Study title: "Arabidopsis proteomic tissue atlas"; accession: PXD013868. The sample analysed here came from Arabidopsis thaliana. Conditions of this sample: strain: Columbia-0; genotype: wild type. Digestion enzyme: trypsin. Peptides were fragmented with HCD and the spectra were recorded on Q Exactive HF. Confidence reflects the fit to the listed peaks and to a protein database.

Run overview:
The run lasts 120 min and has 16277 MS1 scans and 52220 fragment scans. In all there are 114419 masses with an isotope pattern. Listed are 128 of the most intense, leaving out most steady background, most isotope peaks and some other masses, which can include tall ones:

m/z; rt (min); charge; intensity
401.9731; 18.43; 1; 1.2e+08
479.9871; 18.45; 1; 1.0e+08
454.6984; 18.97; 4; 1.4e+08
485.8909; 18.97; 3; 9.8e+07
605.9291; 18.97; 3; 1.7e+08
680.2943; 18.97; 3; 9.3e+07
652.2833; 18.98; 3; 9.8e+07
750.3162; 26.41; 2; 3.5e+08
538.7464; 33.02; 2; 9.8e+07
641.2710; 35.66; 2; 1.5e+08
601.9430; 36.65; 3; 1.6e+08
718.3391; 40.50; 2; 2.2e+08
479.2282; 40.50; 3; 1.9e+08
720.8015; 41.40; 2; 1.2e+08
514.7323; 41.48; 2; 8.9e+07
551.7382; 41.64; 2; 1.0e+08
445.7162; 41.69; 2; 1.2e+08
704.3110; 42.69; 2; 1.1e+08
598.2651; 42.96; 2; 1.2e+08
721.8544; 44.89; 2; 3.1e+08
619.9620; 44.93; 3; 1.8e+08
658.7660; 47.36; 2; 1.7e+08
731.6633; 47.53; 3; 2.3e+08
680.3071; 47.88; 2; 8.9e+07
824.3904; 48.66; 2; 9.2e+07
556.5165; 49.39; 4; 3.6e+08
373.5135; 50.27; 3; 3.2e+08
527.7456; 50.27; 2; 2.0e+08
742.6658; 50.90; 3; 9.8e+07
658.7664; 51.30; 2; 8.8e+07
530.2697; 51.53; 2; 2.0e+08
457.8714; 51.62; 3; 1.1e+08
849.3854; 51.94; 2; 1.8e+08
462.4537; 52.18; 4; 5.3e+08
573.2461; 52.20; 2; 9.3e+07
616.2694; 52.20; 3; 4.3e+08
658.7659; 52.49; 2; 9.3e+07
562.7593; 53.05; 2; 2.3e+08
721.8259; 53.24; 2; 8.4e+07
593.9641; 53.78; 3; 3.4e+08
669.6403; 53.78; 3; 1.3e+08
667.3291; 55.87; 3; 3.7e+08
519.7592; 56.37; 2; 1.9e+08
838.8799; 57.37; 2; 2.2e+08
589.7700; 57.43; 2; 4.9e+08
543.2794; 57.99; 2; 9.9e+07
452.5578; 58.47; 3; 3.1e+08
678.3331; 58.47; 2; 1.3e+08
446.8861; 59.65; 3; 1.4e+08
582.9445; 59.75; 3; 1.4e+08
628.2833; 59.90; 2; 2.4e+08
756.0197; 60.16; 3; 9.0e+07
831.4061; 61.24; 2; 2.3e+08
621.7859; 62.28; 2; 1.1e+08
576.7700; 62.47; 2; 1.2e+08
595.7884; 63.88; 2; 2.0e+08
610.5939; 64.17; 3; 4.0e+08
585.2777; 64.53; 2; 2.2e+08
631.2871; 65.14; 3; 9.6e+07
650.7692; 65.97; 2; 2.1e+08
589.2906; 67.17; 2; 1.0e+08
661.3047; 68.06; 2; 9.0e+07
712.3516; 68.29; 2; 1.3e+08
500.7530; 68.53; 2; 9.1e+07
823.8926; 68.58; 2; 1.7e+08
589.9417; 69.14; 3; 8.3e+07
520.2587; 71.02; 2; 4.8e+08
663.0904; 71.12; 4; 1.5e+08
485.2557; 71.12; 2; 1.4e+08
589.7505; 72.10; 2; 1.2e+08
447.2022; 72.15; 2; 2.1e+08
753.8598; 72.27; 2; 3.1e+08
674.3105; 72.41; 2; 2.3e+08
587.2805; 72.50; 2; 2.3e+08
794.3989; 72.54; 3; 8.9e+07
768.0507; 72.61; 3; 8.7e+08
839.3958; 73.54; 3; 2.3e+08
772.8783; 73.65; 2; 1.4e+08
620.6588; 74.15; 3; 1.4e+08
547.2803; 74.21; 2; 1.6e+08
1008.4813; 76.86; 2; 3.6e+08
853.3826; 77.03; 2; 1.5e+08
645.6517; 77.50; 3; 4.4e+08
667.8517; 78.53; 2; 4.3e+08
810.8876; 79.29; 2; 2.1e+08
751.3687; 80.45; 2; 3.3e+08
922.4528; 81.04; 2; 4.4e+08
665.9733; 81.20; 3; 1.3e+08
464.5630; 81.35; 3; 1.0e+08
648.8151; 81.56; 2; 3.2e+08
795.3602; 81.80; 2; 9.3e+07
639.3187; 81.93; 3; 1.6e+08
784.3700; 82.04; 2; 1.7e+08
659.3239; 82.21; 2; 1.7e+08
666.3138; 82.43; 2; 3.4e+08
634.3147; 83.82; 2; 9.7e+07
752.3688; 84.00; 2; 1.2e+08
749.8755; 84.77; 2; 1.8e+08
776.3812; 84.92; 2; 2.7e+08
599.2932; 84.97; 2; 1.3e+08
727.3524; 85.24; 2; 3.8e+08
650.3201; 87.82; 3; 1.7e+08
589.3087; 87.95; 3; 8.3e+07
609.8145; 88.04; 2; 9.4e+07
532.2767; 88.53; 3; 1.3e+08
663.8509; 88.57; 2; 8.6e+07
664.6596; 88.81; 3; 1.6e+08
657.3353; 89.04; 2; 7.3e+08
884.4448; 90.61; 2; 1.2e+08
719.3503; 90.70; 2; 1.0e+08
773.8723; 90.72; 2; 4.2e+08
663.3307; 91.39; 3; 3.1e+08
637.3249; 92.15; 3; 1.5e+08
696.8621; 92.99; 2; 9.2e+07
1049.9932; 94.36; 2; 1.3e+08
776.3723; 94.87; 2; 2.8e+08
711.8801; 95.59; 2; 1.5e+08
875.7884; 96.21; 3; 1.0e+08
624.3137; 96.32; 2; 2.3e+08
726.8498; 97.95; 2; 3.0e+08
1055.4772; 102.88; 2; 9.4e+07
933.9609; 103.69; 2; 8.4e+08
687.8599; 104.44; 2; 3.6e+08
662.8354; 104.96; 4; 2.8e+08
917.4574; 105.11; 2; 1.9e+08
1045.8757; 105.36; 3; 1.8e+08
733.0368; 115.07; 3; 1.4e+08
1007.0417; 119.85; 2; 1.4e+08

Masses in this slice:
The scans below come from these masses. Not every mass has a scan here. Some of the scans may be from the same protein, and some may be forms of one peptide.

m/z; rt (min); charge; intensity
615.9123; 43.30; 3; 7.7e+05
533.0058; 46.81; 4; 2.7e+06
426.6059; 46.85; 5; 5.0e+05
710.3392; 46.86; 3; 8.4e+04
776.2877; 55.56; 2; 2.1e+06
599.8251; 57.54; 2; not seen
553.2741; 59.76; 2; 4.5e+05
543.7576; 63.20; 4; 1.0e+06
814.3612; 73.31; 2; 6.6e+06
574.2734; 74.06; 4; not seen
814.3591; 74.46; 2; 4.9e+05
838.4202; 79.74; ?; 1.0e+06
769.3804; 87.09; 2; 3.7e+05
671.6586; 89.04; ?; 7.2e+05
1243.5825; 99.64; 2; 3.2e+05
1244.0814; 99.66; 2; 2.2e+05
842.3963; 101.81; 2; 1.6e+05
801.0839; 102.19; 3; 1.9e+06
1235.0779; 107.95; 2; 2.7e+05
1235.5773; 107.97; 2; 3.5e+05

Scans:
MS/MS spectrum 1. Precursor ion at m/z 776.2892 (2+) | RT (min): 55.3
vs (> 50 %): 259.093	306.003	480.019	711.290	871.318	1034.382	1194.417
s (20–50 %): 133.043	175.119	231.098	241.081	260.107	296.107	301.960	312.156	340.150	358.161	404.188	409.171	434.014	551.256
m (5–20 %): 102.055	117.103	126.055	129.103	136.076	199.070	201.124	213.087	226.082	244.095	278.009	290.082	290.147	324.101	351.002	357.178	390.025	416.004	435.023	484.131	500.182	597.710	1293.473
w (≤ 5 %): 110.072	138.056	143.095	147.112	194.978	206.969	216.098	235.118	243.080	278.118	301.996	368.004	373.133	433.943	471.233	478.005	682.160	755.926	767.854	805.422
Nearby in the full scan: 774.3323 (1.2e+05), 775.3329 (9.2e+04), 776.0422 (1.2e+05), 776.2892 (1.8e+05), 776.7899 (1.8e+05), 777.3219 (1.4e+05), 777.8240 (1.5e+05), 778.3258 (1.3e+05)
Candidates: {"EEVC(+57.02)YC(+57.02)C(+57.02)FNDR": "firm, 99%"}
Source protein: EMBRYO SURROUNDING FACTOR 1-like protein 6 (ESFL6, O82377)
Fragment ions: a1 (102.055), C(cam) immonium (133.043), Y immonium (136.076), y1 (175.119), a2 (231.098), b2-H2O (241.081), b2 (259.093), int(VC(+57.02)) (260.107), y2 (290.147), int(C(+57.02)Y-CO) (296.107), int(C(+57.02)Y) (324.101), b3-H2O (340.150), b3 (358.161), y3 (404.188), int(C(+57.02)YC(+57.02)) (484.131), b4-H2O (500.182), y4 (551.256), y8 2+ (597.710), y5 (711.290), y6 (871.318), y7 (1034.382), y8 (1194.417), y9 (1293.473)

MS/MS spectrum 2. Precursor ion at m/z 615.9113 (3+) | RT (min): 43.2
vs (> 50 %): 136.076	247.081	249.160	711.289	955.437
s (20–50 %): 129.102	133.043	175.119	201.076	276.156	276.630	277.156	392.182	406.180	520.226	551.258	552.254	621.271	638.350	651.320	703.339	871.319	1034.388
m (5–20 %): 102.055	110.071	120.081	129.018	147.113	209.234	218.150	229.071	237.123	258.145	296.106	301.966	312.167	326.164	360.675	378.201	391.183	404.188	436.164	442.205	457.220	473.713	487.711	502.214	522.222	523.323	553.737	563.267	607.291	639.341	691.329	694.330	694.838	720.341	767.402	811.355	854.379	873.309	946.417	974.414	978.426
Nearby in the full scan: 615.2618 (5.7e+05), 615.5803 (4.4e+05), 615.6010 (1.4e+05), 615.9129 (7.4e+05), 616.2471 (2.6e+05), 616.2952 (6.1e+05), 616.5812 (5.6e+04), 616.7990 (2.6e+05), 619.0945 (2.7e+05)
Candidates: {"HREEVC(+57.02)YC(+57.02)C(+57.02)FNDR isolated at M+1": "firm, 99%"}
Source protein: EMBRYO SURROUNDING FACTOR 1-like protein 6 (ESFL6, O82377)
Fragment ions: E immonium (102.055), H immonium (110.071), F immonium (120.081), C(cam) immonium (133.043), Y immonium (136.076), y1 (175.119), b2-H2O (276.156), b4 2+ (276.630), b5 2+ (326.164), y3 (404.188), b6 2+ (406.180), y6 2+ (436.164), b7 2+ (487.711), y4 (551.258), b4 (552.254), b5 (651.320), y5 (711.289), b6 (811.355), y6 (871.319), a7 (946.417), b7 (974.414), y7 (1034.388)

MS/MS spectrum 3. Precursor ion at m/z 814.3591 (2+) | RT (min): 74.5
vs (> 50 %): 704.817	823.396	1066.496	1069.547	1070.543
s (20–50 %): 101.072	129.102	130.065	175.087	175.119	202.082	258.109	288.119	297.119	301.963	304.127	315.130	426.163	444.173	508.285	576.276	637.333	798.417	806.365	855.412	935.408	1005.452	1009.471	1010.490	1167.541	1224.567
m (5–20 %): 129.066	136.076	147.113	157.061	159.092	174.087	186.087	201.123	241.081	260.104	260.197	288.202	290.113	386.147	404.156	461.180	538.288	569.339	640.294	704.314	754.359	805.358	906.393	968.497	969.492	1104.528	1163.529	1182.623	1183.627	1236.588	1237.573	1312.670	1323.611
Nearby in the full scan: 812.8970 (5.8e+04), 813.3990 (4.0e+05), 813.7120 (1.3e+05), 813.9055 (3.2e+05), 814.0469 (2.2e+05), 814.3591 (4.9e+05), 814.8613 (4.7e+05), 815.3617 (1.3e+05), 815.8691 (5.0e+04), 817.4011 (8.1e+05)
Candidates: {"NSW(+15.99)GTGWGEEGYIR": "good, 90%"}
Source protein: Uncharacterized protein (At1g06260, A0A654E8A8)
Fragment ions: Y immonium (136.076), W immonium (159.092), a2 (174.087), y1 (175.119), b2 (202.082), y2 (288.202), b3-H2O (386.147), b3 (404.156), b4 (461.180), y4 (508.285), y5 (637.333), y12-H2O 2+ (704.817), prec-H2O 2+ (805.358), y7-NH3 (806.365), y7 (823.396), y8 (1009.471), y9 (1066.496), y10 (1167.541), y11 (1224.567)

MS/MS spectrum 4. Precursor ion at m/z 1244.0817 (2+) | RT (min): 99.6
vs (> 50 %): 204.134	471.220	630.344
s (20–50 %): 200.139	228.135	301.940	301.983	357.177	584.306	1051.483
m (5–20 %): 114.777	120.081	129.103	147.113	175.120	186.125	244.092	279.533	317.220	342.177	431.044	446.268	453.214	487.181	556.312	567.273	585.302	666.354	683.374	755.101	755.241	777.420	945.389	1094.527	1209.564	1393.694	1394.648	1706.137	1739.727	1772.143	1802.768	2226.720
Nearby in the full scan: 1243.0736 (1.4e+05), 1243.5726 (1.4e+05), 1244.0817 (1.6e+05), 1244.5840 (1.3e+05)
Candidates: {"NLNEIVFM(+15.99)DNDLGGC(+57.02)FPSEIGK isolated at M+2": "firm, 99%"}
Source protein: Pollen-specific leucine-rich repeat extensin-like protein 4 (PEX4, O81765)
Fragment ions: F immonium (120.081), y1-H2O (129.103), y1 (147.113), y2-H2O (186.125), a2 (200.139), y2 (204.134), b2 (228.135), int(NE) (244.092), y3 (317.220), b3 (342.177), int(LNE) (357.177), y4 (446.268), b4-H2O (453.214), b4 (471.220), a5 (556.312), b5-NH3 (567.273), b5 (584.306), y6 (630.344), b6-NH3 (666.354), b6 (683.374), y7 (777.420), y10 (1051.483), y16 (1802.768)

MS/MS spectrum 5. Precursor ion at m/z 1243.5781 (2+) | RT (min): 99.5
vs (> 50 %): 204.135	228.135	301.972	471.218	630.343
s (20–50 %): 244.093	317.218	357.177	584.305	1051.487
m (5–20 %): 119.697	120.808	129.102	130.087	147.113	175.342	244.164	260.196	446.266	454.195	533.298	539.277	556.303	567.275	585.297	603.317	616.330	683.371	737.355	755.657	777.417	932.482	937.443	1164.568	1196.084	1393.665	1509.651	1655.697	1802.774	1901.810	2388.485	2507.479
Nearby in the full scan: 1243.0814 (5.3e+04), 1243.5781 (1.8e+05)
Candidates: {"NLNEIVFM(+15.99)DNDLGGC(+57.02)FPSEIGK isolated at M+1": "firm, 98%"}
Source protein: Pollen-specific leucine-rich repeat extensin-like protein 4 (PEX4, O81765)
Fragment ions: y1-H2O (129.102), y1-NH3 (130.087), y1 (147.113), y2 (204.135), b2 (228.135), int(NE) (244.093), y3 (317.218), int(LNE) (357.177), y4 (446.266), b4-NH3 (454.195), b4 (471.218), y5 (533.298), b5-NH3 (567.275), b5 (584.305), y6 (630.343), b6 (683.371), y7 (777.417), y8 (937.443), y10 (1051.487), y11 (1164.568), y13 (1393.665), y15 (1655.697), y16 (1802.774), y17 (1901.810)

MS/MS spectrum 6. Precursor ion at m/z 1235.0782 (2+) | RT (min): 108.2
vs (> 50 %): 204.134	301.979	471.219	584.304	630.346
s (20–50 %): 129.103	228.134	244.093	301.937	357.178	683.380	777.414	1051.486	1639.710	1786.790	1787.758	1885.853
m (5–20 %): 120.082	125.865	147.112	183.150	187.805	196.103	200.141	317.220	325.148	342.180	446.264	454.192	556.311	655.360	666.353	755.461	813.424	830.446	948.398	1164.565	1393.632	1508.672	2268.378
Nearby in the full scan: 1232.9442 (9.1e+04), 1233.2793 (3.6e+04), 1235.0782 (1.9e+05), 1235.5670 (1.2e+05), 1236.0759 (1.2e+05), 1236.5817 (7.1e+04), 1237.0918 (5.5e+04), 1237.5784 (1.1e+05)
Candidates: {"NLNEIVFMDNDLGGC(+57.02)FPSEIGK": "firm, 99%"}
Source protein: Pollen-specific leucine-rich repeat extensin-like protein 4 (PEX4, O81765)
Fragment ions: F immonium (120.082), y1-H2O (129.103), y1 (147.112), a2 (200.141), y2 (204.134), b2 (228.134), int(NE) (244.093), y3 (317.220), b3-NH3 (325.148), b3 (342.180), int(LNE) (357.178), y4 (446.264), b4-NH3 (454.192), b4 (471.219), a5 (556.311), b5 (584.304), y6 (630.346), b6-NH3 (666.353), b6 (683.380), y7 (777.414), b7-NH3 (813.424), b7 (830.446), y10 (1051.486), y11 (1164.565), y13 (1393.632), y14 (1508.672), y15 (1639.710), y16 (1786.790), y17 (1885.853)

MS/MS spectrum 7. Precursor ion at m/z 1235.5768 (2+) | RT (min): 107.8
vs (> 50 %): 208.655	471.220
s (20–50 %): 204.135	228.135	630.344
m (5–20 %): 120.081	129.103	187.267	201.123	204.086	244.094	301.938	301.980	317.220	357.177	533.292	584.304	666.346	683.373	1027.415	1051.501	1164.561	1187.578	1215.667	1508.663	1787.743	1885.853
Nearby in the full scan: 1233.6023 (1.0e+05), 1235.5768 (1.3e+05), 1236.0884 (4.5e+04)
Candidates: {"NLNEIVFMDNDLGGC(+57.02)FPSEIGK isolated at M+1": "firm, 98%"}
Source protein: Pollen-specific leucine-rich repeat extensin-like protein 4 (PEX4, O81765)
Fragment ions: F immonium (120.081), y1-H2O (129.103), y2 (204.135), b2 (228.135), int(NE) (244.094), y3 (317.220), int(LNE) (357.177), b4 (471.220), y5 (533.292), b5 (584.304), y6 (630.344), b6-NH3 (666.346), b6 (683.373), y10 (1051.501), y11 (1164.561), y14 (1508.663), y17 (1885.853)

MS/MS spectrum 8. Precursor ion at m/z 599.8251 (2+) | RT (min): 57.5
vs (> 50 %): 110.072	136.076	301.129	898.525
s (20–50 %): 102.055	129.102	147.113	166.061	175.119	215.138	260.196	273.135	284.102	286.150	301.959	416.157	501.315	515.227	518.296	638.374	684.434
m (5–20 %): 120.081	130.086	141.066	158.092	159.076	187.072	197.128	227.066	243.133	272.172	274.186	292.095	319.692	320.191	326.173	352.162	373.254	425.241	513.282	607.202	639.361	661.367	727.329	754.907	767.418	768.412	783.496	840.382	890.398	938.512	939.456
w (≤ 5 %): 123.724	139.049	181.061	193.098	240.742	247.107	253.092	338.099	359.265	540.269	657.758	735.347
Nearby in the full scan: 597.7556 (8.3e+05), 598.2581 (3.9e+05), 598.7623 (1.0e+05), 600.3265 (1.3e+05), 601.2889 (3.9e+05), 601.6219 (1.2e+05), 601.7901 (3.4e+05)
Candidates: {"YHDVPVEVLK": "firm, 99%"}
Source protein: REF/SRPP-like protein At3g05500 (At3g05500, Q9MA63)
Fragment ions: E immonium (102.055), H immonium (110.072), y1-H2O (129.102), y1-NH3 (130.086), Y immonium (136.076), y1 (147.113), int(VP) (197.128), int(HD) (253.092), y2 (260.196), a2 (273.135), b2 (301.129), int(PVE) (326.173), int(HDV) (352.162), y3 (359.265), b3 (416.157), int(VPVE) (425.241), b4 (515.227), y9 2+ (518.296), y6 (684.434), y7 (783.496), b7 (840.382), y8 (898.525), b8 (939.456)

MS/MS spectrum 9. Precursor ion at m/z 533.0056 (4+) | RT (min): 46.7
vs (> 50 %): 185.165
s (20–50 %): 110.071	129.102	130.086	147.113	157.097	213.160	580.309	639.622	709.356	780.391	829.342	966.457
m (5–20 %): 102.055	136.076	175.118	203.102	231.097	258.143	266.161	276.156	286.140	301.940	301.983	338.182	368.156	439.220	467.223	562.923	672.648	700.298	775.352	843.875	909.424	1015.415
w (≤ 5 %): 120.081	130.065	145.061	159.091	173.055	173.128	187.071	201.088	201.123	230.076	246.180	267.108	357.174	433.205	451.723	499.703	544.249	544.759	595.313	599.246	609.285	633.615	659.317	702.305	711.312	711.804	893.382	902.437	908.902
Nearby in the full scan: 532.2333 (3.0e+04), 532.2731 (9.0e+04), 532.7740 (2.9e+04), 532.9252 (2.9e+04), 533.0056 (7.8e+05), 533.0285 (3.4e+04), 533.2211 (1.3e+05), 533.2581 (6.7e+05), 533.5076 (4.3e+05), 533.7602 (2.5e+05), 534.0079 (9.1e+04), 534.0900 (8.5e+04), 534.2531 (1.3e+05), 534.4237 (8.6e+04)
Candidates: {"LVTEHKYDKWETC(+57.02)YEK": "firm, 99%"}
Source protein: Thioredoxin superfamily protein (AXX17_At1g06710, A0A178WMD6)
Fragment ions: E immonium (102.055), H immonium (110.071), y1-H2O (129.102), y1-NH3 (130.086), Y immonium (136.076), y1 (147.113), W immonium (159.091), int(VT-CO) (173.128), a2 (185.165), int(VT) (201.123), int(TE-CO) (203.102), b2 (213.160), int(TE) (231.097), y2-H2O (258.143), int(HK) (266.161), int(EH) (267.108), y2 (276.156), int(TEH) (368.156), y3 (439.220), int(VTEH) (467.223), y7-NH3 2+ (499.703), int(HKYD) (544.249), y12 3+ (562.923), b5 (580.309), y4 (599.246), y14 3+ (639.622), y15 3+ (672.648), y5 (700.298), y10-H2O 2+ (702.305), y10 2+ (711.312), y11 2+ (775.352), y6 (829.342), y12 2+ (843.875), y7 (1015.415)

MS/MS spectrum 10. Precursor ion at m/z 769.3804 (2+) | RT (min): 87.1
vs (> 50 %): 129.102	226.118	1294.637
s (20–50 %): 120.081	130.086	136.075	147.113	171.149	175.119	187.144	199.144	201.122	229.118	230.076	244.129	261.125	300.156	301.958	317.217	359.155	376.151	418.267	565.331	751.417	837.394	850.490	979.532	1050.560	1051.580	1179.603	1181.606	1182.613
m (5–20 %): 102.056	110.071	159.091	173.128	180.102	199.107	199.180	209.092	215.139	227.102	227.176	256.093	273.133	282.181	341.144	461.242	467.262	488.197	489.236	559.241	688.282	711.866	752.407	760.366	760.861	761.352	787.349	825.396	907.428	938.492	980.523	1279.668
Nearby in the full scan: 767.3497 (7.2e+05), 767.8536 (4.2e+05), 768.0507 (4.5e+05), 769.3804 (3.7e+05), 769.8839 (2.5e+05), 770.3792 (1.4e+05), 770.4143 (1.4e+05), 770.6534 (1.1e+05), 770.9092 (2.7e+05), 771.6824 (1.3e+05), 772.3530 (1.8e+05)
Candidates: {"DKDEAEVWFTGLK": "firm, 99%"}
Source protein: hypothetical protein (AT9943_LOCUS18968, A0A7G2F6Y8)
Fragment ions: E immonium (102.056), F immonium (120.081), y1-H2O (129.102), y1-NH3 (130.086), y1 (147.113), W immonium (159.091), int(EV-CO) (201.122), b2-H2O (226.118), b2-NH3 (227.102), int(EV) (229.118), b2 (244.129), int(AEV) (300.156), y3 (317.217), b3-H2O (341.144), b3 (359.155), y4 (418.267), b4 (488.197), b5 (559.241), y5 (565.331), b6 (688.282), y12 2+ (711.866), y6 (751.417), prec-H2O 2+ (760.366), prec-NH3 2+ (760.861), b7 (787.349), y7 (850.490), y8 (979.532), y9 (1050.560), y10 (1179.603), y11 (1294.637)

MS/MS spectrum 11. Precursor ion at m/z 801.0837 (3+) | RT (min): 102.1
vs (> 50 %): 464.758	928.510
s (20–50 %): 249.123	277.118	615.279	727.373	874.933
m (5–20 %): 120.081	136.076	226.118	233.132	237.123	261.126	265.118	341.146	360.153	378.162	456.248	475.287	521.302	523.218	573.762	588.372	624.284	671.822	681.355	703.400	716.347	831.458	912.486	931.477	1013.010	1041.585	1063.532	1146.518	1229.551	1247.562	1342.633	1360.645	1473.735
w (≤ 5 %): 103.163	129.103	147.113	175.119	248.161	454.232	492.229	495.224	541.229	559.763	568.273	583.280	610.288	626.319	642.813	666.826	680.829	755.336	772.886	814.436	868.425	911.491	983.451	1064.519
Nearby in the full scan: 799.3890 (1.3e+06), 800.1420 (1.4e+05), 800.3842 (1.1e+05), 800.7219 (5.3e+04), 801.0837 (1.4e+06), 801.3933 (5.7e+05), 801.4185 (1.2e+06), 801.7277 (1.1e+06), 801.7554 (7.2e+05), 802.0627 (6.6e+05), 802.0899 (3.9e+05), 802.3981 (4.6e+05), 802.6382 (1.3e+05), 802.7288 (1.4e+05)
Candidates: {"M(+15.99)LEDLHIDYTLLPQDINLTK": "firm, 99%"}
Source protein: Mechanosensitive ion channel protein 10 (MSL10, Q9LYG9)
Fragment ions: y1-H2O (129.103), Y immonium (136.076), y1 (147.113), int(PQ) (226.118), a2 (233.132), int(YT-CO) (237.123), y2 (248.161), b2 (261.126), int(YT) (265.118), int(PQD) (341.146), int(LPQD) (454.232), y8-NH3 2+ (456.248), y8 2+ (464.758), y4 (475.287), b8 2+ (492.229), int(EDLH) (495.224), y9 2+ (521.302), int(PQDIN) (568.273), b9 2+ (573.762), y5 (588.372), b10-H2O 2+ (615.279), b10 2+ (624.284), b11-H2O 2+ (671.822), b11 2+ (680.829), int(PQDINL) (681.355), y6 (703.400), b6 (755.336), y7-NH3 (814.436), y7 (831.458), b7 (868.425), y8-NH3 (911.491), y8 (928.510), b8 (983.451), y9 (1041.585), b9 (1146.518), b10-H2O (1229.551), b10 (1247.562), b11-H2O (1342.633), b11 (1360.645), b12 (1473.735)

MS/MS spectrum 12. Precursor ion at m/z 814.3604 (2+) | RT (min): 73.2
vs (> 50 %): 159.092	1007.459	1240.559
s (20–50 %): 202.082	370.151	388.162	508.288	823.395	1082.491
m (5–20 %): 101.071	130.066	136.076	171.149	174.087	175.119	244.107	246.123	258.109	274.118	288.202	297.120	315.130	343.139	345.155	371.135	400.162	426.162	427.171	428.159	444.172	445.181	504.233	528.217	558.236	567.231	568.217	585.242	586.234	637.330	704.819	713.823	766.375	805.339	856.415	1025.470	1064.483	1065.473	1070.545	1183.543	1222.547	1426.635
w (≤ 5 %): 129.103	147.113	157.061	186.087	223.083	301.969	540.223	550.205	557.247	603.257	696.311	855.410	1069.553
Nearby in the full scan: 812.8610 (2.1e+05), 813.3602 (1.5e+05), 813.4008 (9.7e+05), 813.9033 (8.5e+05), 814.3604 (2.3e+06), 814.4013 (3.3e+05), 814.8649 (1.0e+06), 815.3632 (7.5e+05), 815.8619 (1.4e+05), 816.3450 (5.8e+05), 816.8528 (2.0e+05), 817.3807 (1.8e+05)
The same precursor as scan 3. A modification may sit on another residue here, which would move the fragments between the two sites. Shared peaks include scan 3's b2, y1, y2, y4, y5 and y7.
Candidates: {"NSWGTGW(+15.99)GEEGYIR": "good, 90%"}
Source protein: Uncharacterized protein (At1g06260, A0A654E8A8)
Fragment ions: Y immonium (136.076), W immonium (159.092), a2 (174.087), y1 (175.119), b2 (202.082), int(WG) (244.107), int(SW-CO) (246.123), int(SW) (274.118), y2 (288.202), int(WGT) (345.155), b3-H2O (370.151), b3-NH3 (371.135), b3 (388.162), b4-H2O (427.171), b4-NH3 (428.159), b4 (445.181), y8-H2O 2+ (504.233), y4 (508.288), b5-H2O (528.217), b6-H2O (585.242), b6 (603.257), y5 (637.330), y12-H2O 2+ (704.819), y12 2+ (713.823), y6 (766.375), y7 (823.395), y8-H2O (1007.459), y8 (1025.470), y9-H2O (1064.483), y9-NH3 (1065.473), y9 (1082.491), y10 (1183.543), y11-H2O (1222.547), y11 (1240.559), y12 (1426.635)

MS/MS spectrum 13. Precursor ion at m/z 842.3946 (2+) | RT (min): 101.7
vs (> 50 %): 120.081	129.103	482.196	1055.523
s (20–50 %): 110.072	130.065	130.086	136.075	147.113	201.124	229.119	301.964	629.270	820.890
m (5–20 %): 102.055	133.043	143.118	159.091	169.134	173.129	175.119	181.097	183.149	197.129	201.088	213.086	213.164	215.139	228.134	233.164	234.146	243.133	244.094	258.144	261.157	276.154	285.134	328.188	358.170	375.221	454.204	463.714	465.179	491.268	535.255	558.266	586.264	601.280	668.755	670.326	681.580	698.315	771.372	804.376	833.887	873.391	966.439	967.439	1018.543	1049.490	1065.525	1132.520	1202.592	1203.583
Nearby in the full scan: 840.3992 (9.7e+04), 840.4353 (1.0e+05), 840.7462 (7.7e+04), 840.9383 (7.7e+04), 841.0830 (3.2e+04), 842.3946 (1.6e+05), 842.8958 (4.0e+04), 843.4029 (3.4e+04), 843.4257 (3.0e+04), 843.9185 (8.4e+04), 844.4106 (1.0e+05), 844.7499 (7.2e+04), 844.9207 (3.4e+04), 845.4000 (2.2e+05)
Candidates: {"(+43.01)-VSDHFPFIYC(+57.02)VEK": "good, 85%"}
Source protein: Thioredoxin superfamily protein (AXX17_At1g06710, A0A178WMD6)
Fragment ions: E immonium (102.055), H immonium (110.072), F immonium (120.081), y1-H2O (129.103), y1-NH3 (130.086), C(cam) immonium (133.043), Y immonium (136.075), y1 (147.113), int(VE-CO) (201.124), int(VE) (229.119), y2-H2O (258.144), y2 (276.154), int(HF) (285.134), y3 (375.221), a4 (454.204), b4 (482.196), y4 (535.255), b5 (629.270), y10 2+ (670.326), y5 (698.315), y12 2+ (771.372), prec-NH3 2+ (833.887), b7 (873.391), y8 (1055.523), y9 (1202.592)

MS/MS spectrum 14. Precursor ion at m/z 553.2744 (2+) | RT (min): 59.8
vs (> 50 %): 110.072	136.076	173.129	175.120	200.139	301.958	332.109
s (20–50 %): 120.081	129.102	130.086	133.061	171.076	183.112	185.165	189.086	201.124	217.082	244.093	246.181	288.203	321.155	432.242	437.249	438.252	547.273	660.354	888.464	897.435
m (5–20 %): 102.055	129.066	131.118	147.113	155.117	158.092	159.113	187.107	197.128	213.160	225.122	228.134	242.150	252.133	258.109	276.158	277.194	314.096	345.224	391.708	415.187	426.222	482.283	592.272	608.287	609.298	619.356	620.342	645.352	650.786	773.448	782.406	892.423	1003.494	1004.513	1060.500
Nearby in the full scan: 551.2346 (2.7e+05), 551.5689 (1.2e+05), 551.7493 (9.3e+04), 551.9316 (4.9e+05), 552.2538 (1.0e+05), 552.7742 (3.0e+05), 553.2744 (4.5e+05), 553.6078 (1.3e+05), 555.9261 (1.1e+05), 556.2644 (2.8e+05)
Candidates: {"TDDILDGEVK isolated at M+1": "firm, 99%"}
Source protein: Protein MODIFIER OF SNC1 11 (MOS11, Q9LZ08)
Fragment ions: E immonium (102.055), y1-H2O (129.102), y1-NH3 (130.086), y1 (147.113), a2 (189.086), b2 (217.082), y2 (246.181), b3-H2O (314.096), b3 (332.109), y4 (432.242), y5 (547.273), y6 (660.354), y7 (773.448), y8 (888.464), y9 (1003.494)

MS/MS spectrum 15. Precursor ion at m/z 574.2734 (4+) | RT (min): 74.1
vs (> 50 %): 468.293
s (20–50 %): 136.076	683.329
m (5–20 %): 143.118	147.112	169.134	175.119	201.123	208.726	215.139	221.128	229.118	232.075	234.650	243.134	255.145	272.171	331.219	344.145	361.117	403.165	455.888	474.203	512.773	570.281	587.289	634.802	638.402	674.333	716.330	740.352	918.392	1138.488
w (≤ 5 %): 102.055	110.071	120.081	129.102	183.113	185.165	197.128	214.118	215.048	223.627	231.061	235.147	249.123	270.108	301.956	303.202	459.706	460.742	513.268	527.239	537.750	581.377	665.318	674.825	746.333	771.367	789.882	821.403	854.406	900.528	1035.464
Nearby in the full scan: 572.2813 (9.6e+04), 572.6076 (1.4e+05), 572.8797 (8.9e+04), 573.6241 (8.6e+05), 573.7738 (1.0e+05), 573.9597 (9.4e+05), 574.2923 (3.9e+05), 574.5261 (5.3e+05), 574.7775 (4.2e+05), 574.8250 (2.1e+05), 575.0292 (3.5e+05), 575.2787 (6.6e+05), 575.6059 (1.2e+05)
Candidates: {"AC(+57.02)ELLEVNPEDAVHVGDDRR": "good, 90%"}
Source protein: Haloacid dehalogenase-like hydrolase (HAD) superfamily protein (At2g41250, Q9ZVB6)
Fragment ions: E immonium (102.055), H immonium (110.071), y1 (175.119), y3 2+ (223.627), b2 (232.075), y2 (331.219), b3 (361.117), int(C(+57.02)EL) (403.165), y12 3+ (455.888), b4 (474.203), y9 2+ (512.773), y10 2+ (570.281), b5 (587.289), y11 2+ (634.802), y12 2+ (683.329), b6 (716.330), y13 2+ (740.352), y14 2+ (789.882)
Probably co-isolated: VYEHLEM(+15.99)YGIPVPR (3+), giving y2 (272.171), y4 (468.293), y5 (581.377), y6 (638.402), b6 (771.367), b9 (1138.488)

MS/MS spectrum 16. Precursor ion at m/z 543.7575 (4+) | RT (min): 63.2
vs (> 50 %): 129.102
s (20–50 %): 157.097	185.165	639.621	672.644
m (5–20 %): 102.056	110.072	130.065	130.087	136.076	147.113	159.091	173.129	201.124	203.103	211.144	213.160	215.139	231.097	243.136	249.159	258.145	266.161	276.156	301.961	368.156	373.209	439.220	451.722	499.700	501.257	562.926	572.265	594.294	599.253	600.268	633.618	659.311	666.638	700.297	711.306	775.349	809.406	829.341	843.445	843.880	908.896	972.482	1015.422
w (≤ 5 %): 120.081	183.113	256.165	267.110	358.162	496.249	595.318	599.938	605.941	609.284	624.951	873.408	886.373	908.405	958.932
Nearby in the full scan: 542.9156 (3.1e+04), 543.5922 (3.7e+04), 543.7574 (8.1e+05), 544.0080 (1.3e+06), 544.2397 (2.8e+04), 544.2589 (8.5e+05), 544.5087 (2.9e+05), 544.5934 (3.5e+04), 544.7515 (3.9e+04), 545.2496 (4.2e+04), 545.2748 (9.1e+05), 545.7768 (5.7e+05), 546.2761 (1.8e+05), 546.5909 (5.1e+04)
Against scan 9, the neutral mass is about 43.01 Da heavier. Shared peaks include that scan's y6, y7, y10 2+, y11 2+, y12 2+, y12 3+, y14 3+ and y15 3+. Moved by the same mass: scan 9's b2 to 256.165.
Candidates: {"(+43.01)-LVTEHKYDKWETC(+57.02)YEK": "good, 90%"}
Source protein: Thioredoxin superfamily protein (AXX17_At1g06710, A0A178WMD6)
Fragment ions: E immonium (102.056), H immonium (110.072), a1 (129.102), y1-NH3 (130.087), Y immonium (136.076), y1 (147.113), b1 (157.097), W immonium (159.091), int(VT-CO) (173.129), int(VT-H2O) (183.113), int(VT) (201.124), int(TE-CO) (203.103), int(TE) (231.097), b2 (256.165), y2-H2O (258.145), int(HK) (266.161), int(EH) (267.110), y2 (276.156), int(TEH) (368.156), y3 (439.220), int(TEHK) (496.249), y7-NH3 2+ (499.700), y12 3+ (562.926), y8 2+ (572.265), y4 (599.253), y13 3+ (605.941), y14 3+ (639.621), y15 3+ (672.644), y5 (700.297), y10 2+ (711.306), y11 2+ (775.349), y6 (829.341), y12 2+ (843.880), y13 2+ (908.405), y14 2+ (958.932), y7 (1015.422)

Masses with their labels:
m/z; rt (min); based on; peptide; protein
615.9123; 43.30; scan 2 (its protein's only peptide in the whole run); HREEVC(+57.02)YC(+57.02)C(+57.02)FNDR isolated at M+1; ESFL6 (rests on one peptide)
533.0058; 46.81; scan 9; LVTEHKYDKWETC(+57.02)YEK; Thioredoxin superfamily protein (A0A178WMD6)
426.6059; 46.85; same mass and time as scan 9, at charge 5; LVTEHKYDKWETC(+57.02)YEK; Thioredoxin superfamily protein (A0A178WMD6)
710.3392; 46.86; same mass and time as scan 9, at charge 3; LVTEHKYDKWETC(+57.02)YEK; Thioredoxin superfamily protein (A0A178WMD6)
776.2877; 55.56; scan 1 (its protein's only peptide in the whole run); EEVC(+57.02)YC(+57.02)C(+57.02)FNDR; ESFL6 (rests on one peptide)
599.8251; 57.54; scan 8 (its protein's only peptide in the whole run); YHDVPVEVLK; At3g05500 (rests on one peptide)
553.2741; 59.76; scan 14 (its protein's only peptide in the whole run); TDDILDGEVK isolated at M+1; MOS11 (rests on one peptide)
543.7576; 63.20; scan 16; (+43.01)-LVTEHKYDKWETC(+57.02)YEK; Thioredoxin superfamily protein (A0A178WMD6)
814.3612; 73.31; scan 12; NSWGTGW(+15.99)GEEGYIR; Uncharacterized protein (A0A654E8A8)
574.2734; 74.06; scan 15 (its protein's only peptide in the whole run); AC(+57.02)ELLEVNPEDAVHVGDDRR; Haloacid dehalogenase-like hydrolase (HAD) superfamily protein (Q9ZVB6) (rests on one peptide)
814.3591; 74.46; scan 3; NSW(+15.99)GTGWGEEGYIR; Uncharacterized protein (A0A654E8A8)
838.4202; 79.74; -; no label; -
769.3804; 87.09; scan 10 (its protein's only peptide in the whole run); DKDEAEVWFTGLK; hypothetical protein (A0A7G2F6Y8) (rests on one peptide)
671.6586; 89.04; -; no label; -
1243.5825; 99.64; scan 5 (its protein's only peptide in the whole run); NLNEIVFM(+15.99)DNDLGGC(+57.02)FPSEIGK isolated at M+1; PEX4 (rests on one peptide)
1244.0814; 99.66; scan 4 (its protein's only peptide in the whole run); NLNEIVFM(+15.99)DNDLGGC(+57.02)FPSEIGK isolated at M+2; PEX4 (rests on one peptide)
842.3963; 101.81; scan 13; (+43.01)-VSDHFPFIYC(+57.02)VEK; Thioredoxin superfamily protein (A0A178WMD6)
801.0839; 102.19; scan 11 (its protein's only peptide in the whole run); M(+15.99)LEDLHIDYTLLPQDINLTK; MSL10 (rests on one peptide)
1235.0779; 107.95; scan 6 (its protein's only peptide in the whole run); NLNEIVFMDNDLGGC(+57.02)FPSEIGK; PEX4 (rests on one peptide)
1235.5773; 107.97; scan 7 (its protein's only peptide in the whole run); NLNEIVFMDNDLGGC(+57.02)FPSEIGK isolated at M+1; PEX4 (rests on one peptide)

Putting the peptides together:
- Scans 1 and 2: 2 peptides of EMBRYO SURROUNDING FACTOR 1-like protein 6 (ESFL6, O82377). These scans cover residues 46-58 of its 77 residues.
- Scans 9, 13 and 16: 2 peptides of Thioredoxin superfamily protein (AXX17_At1g06710, A0A178WMD6). These scans cover residues 127-155 of its 276 residues.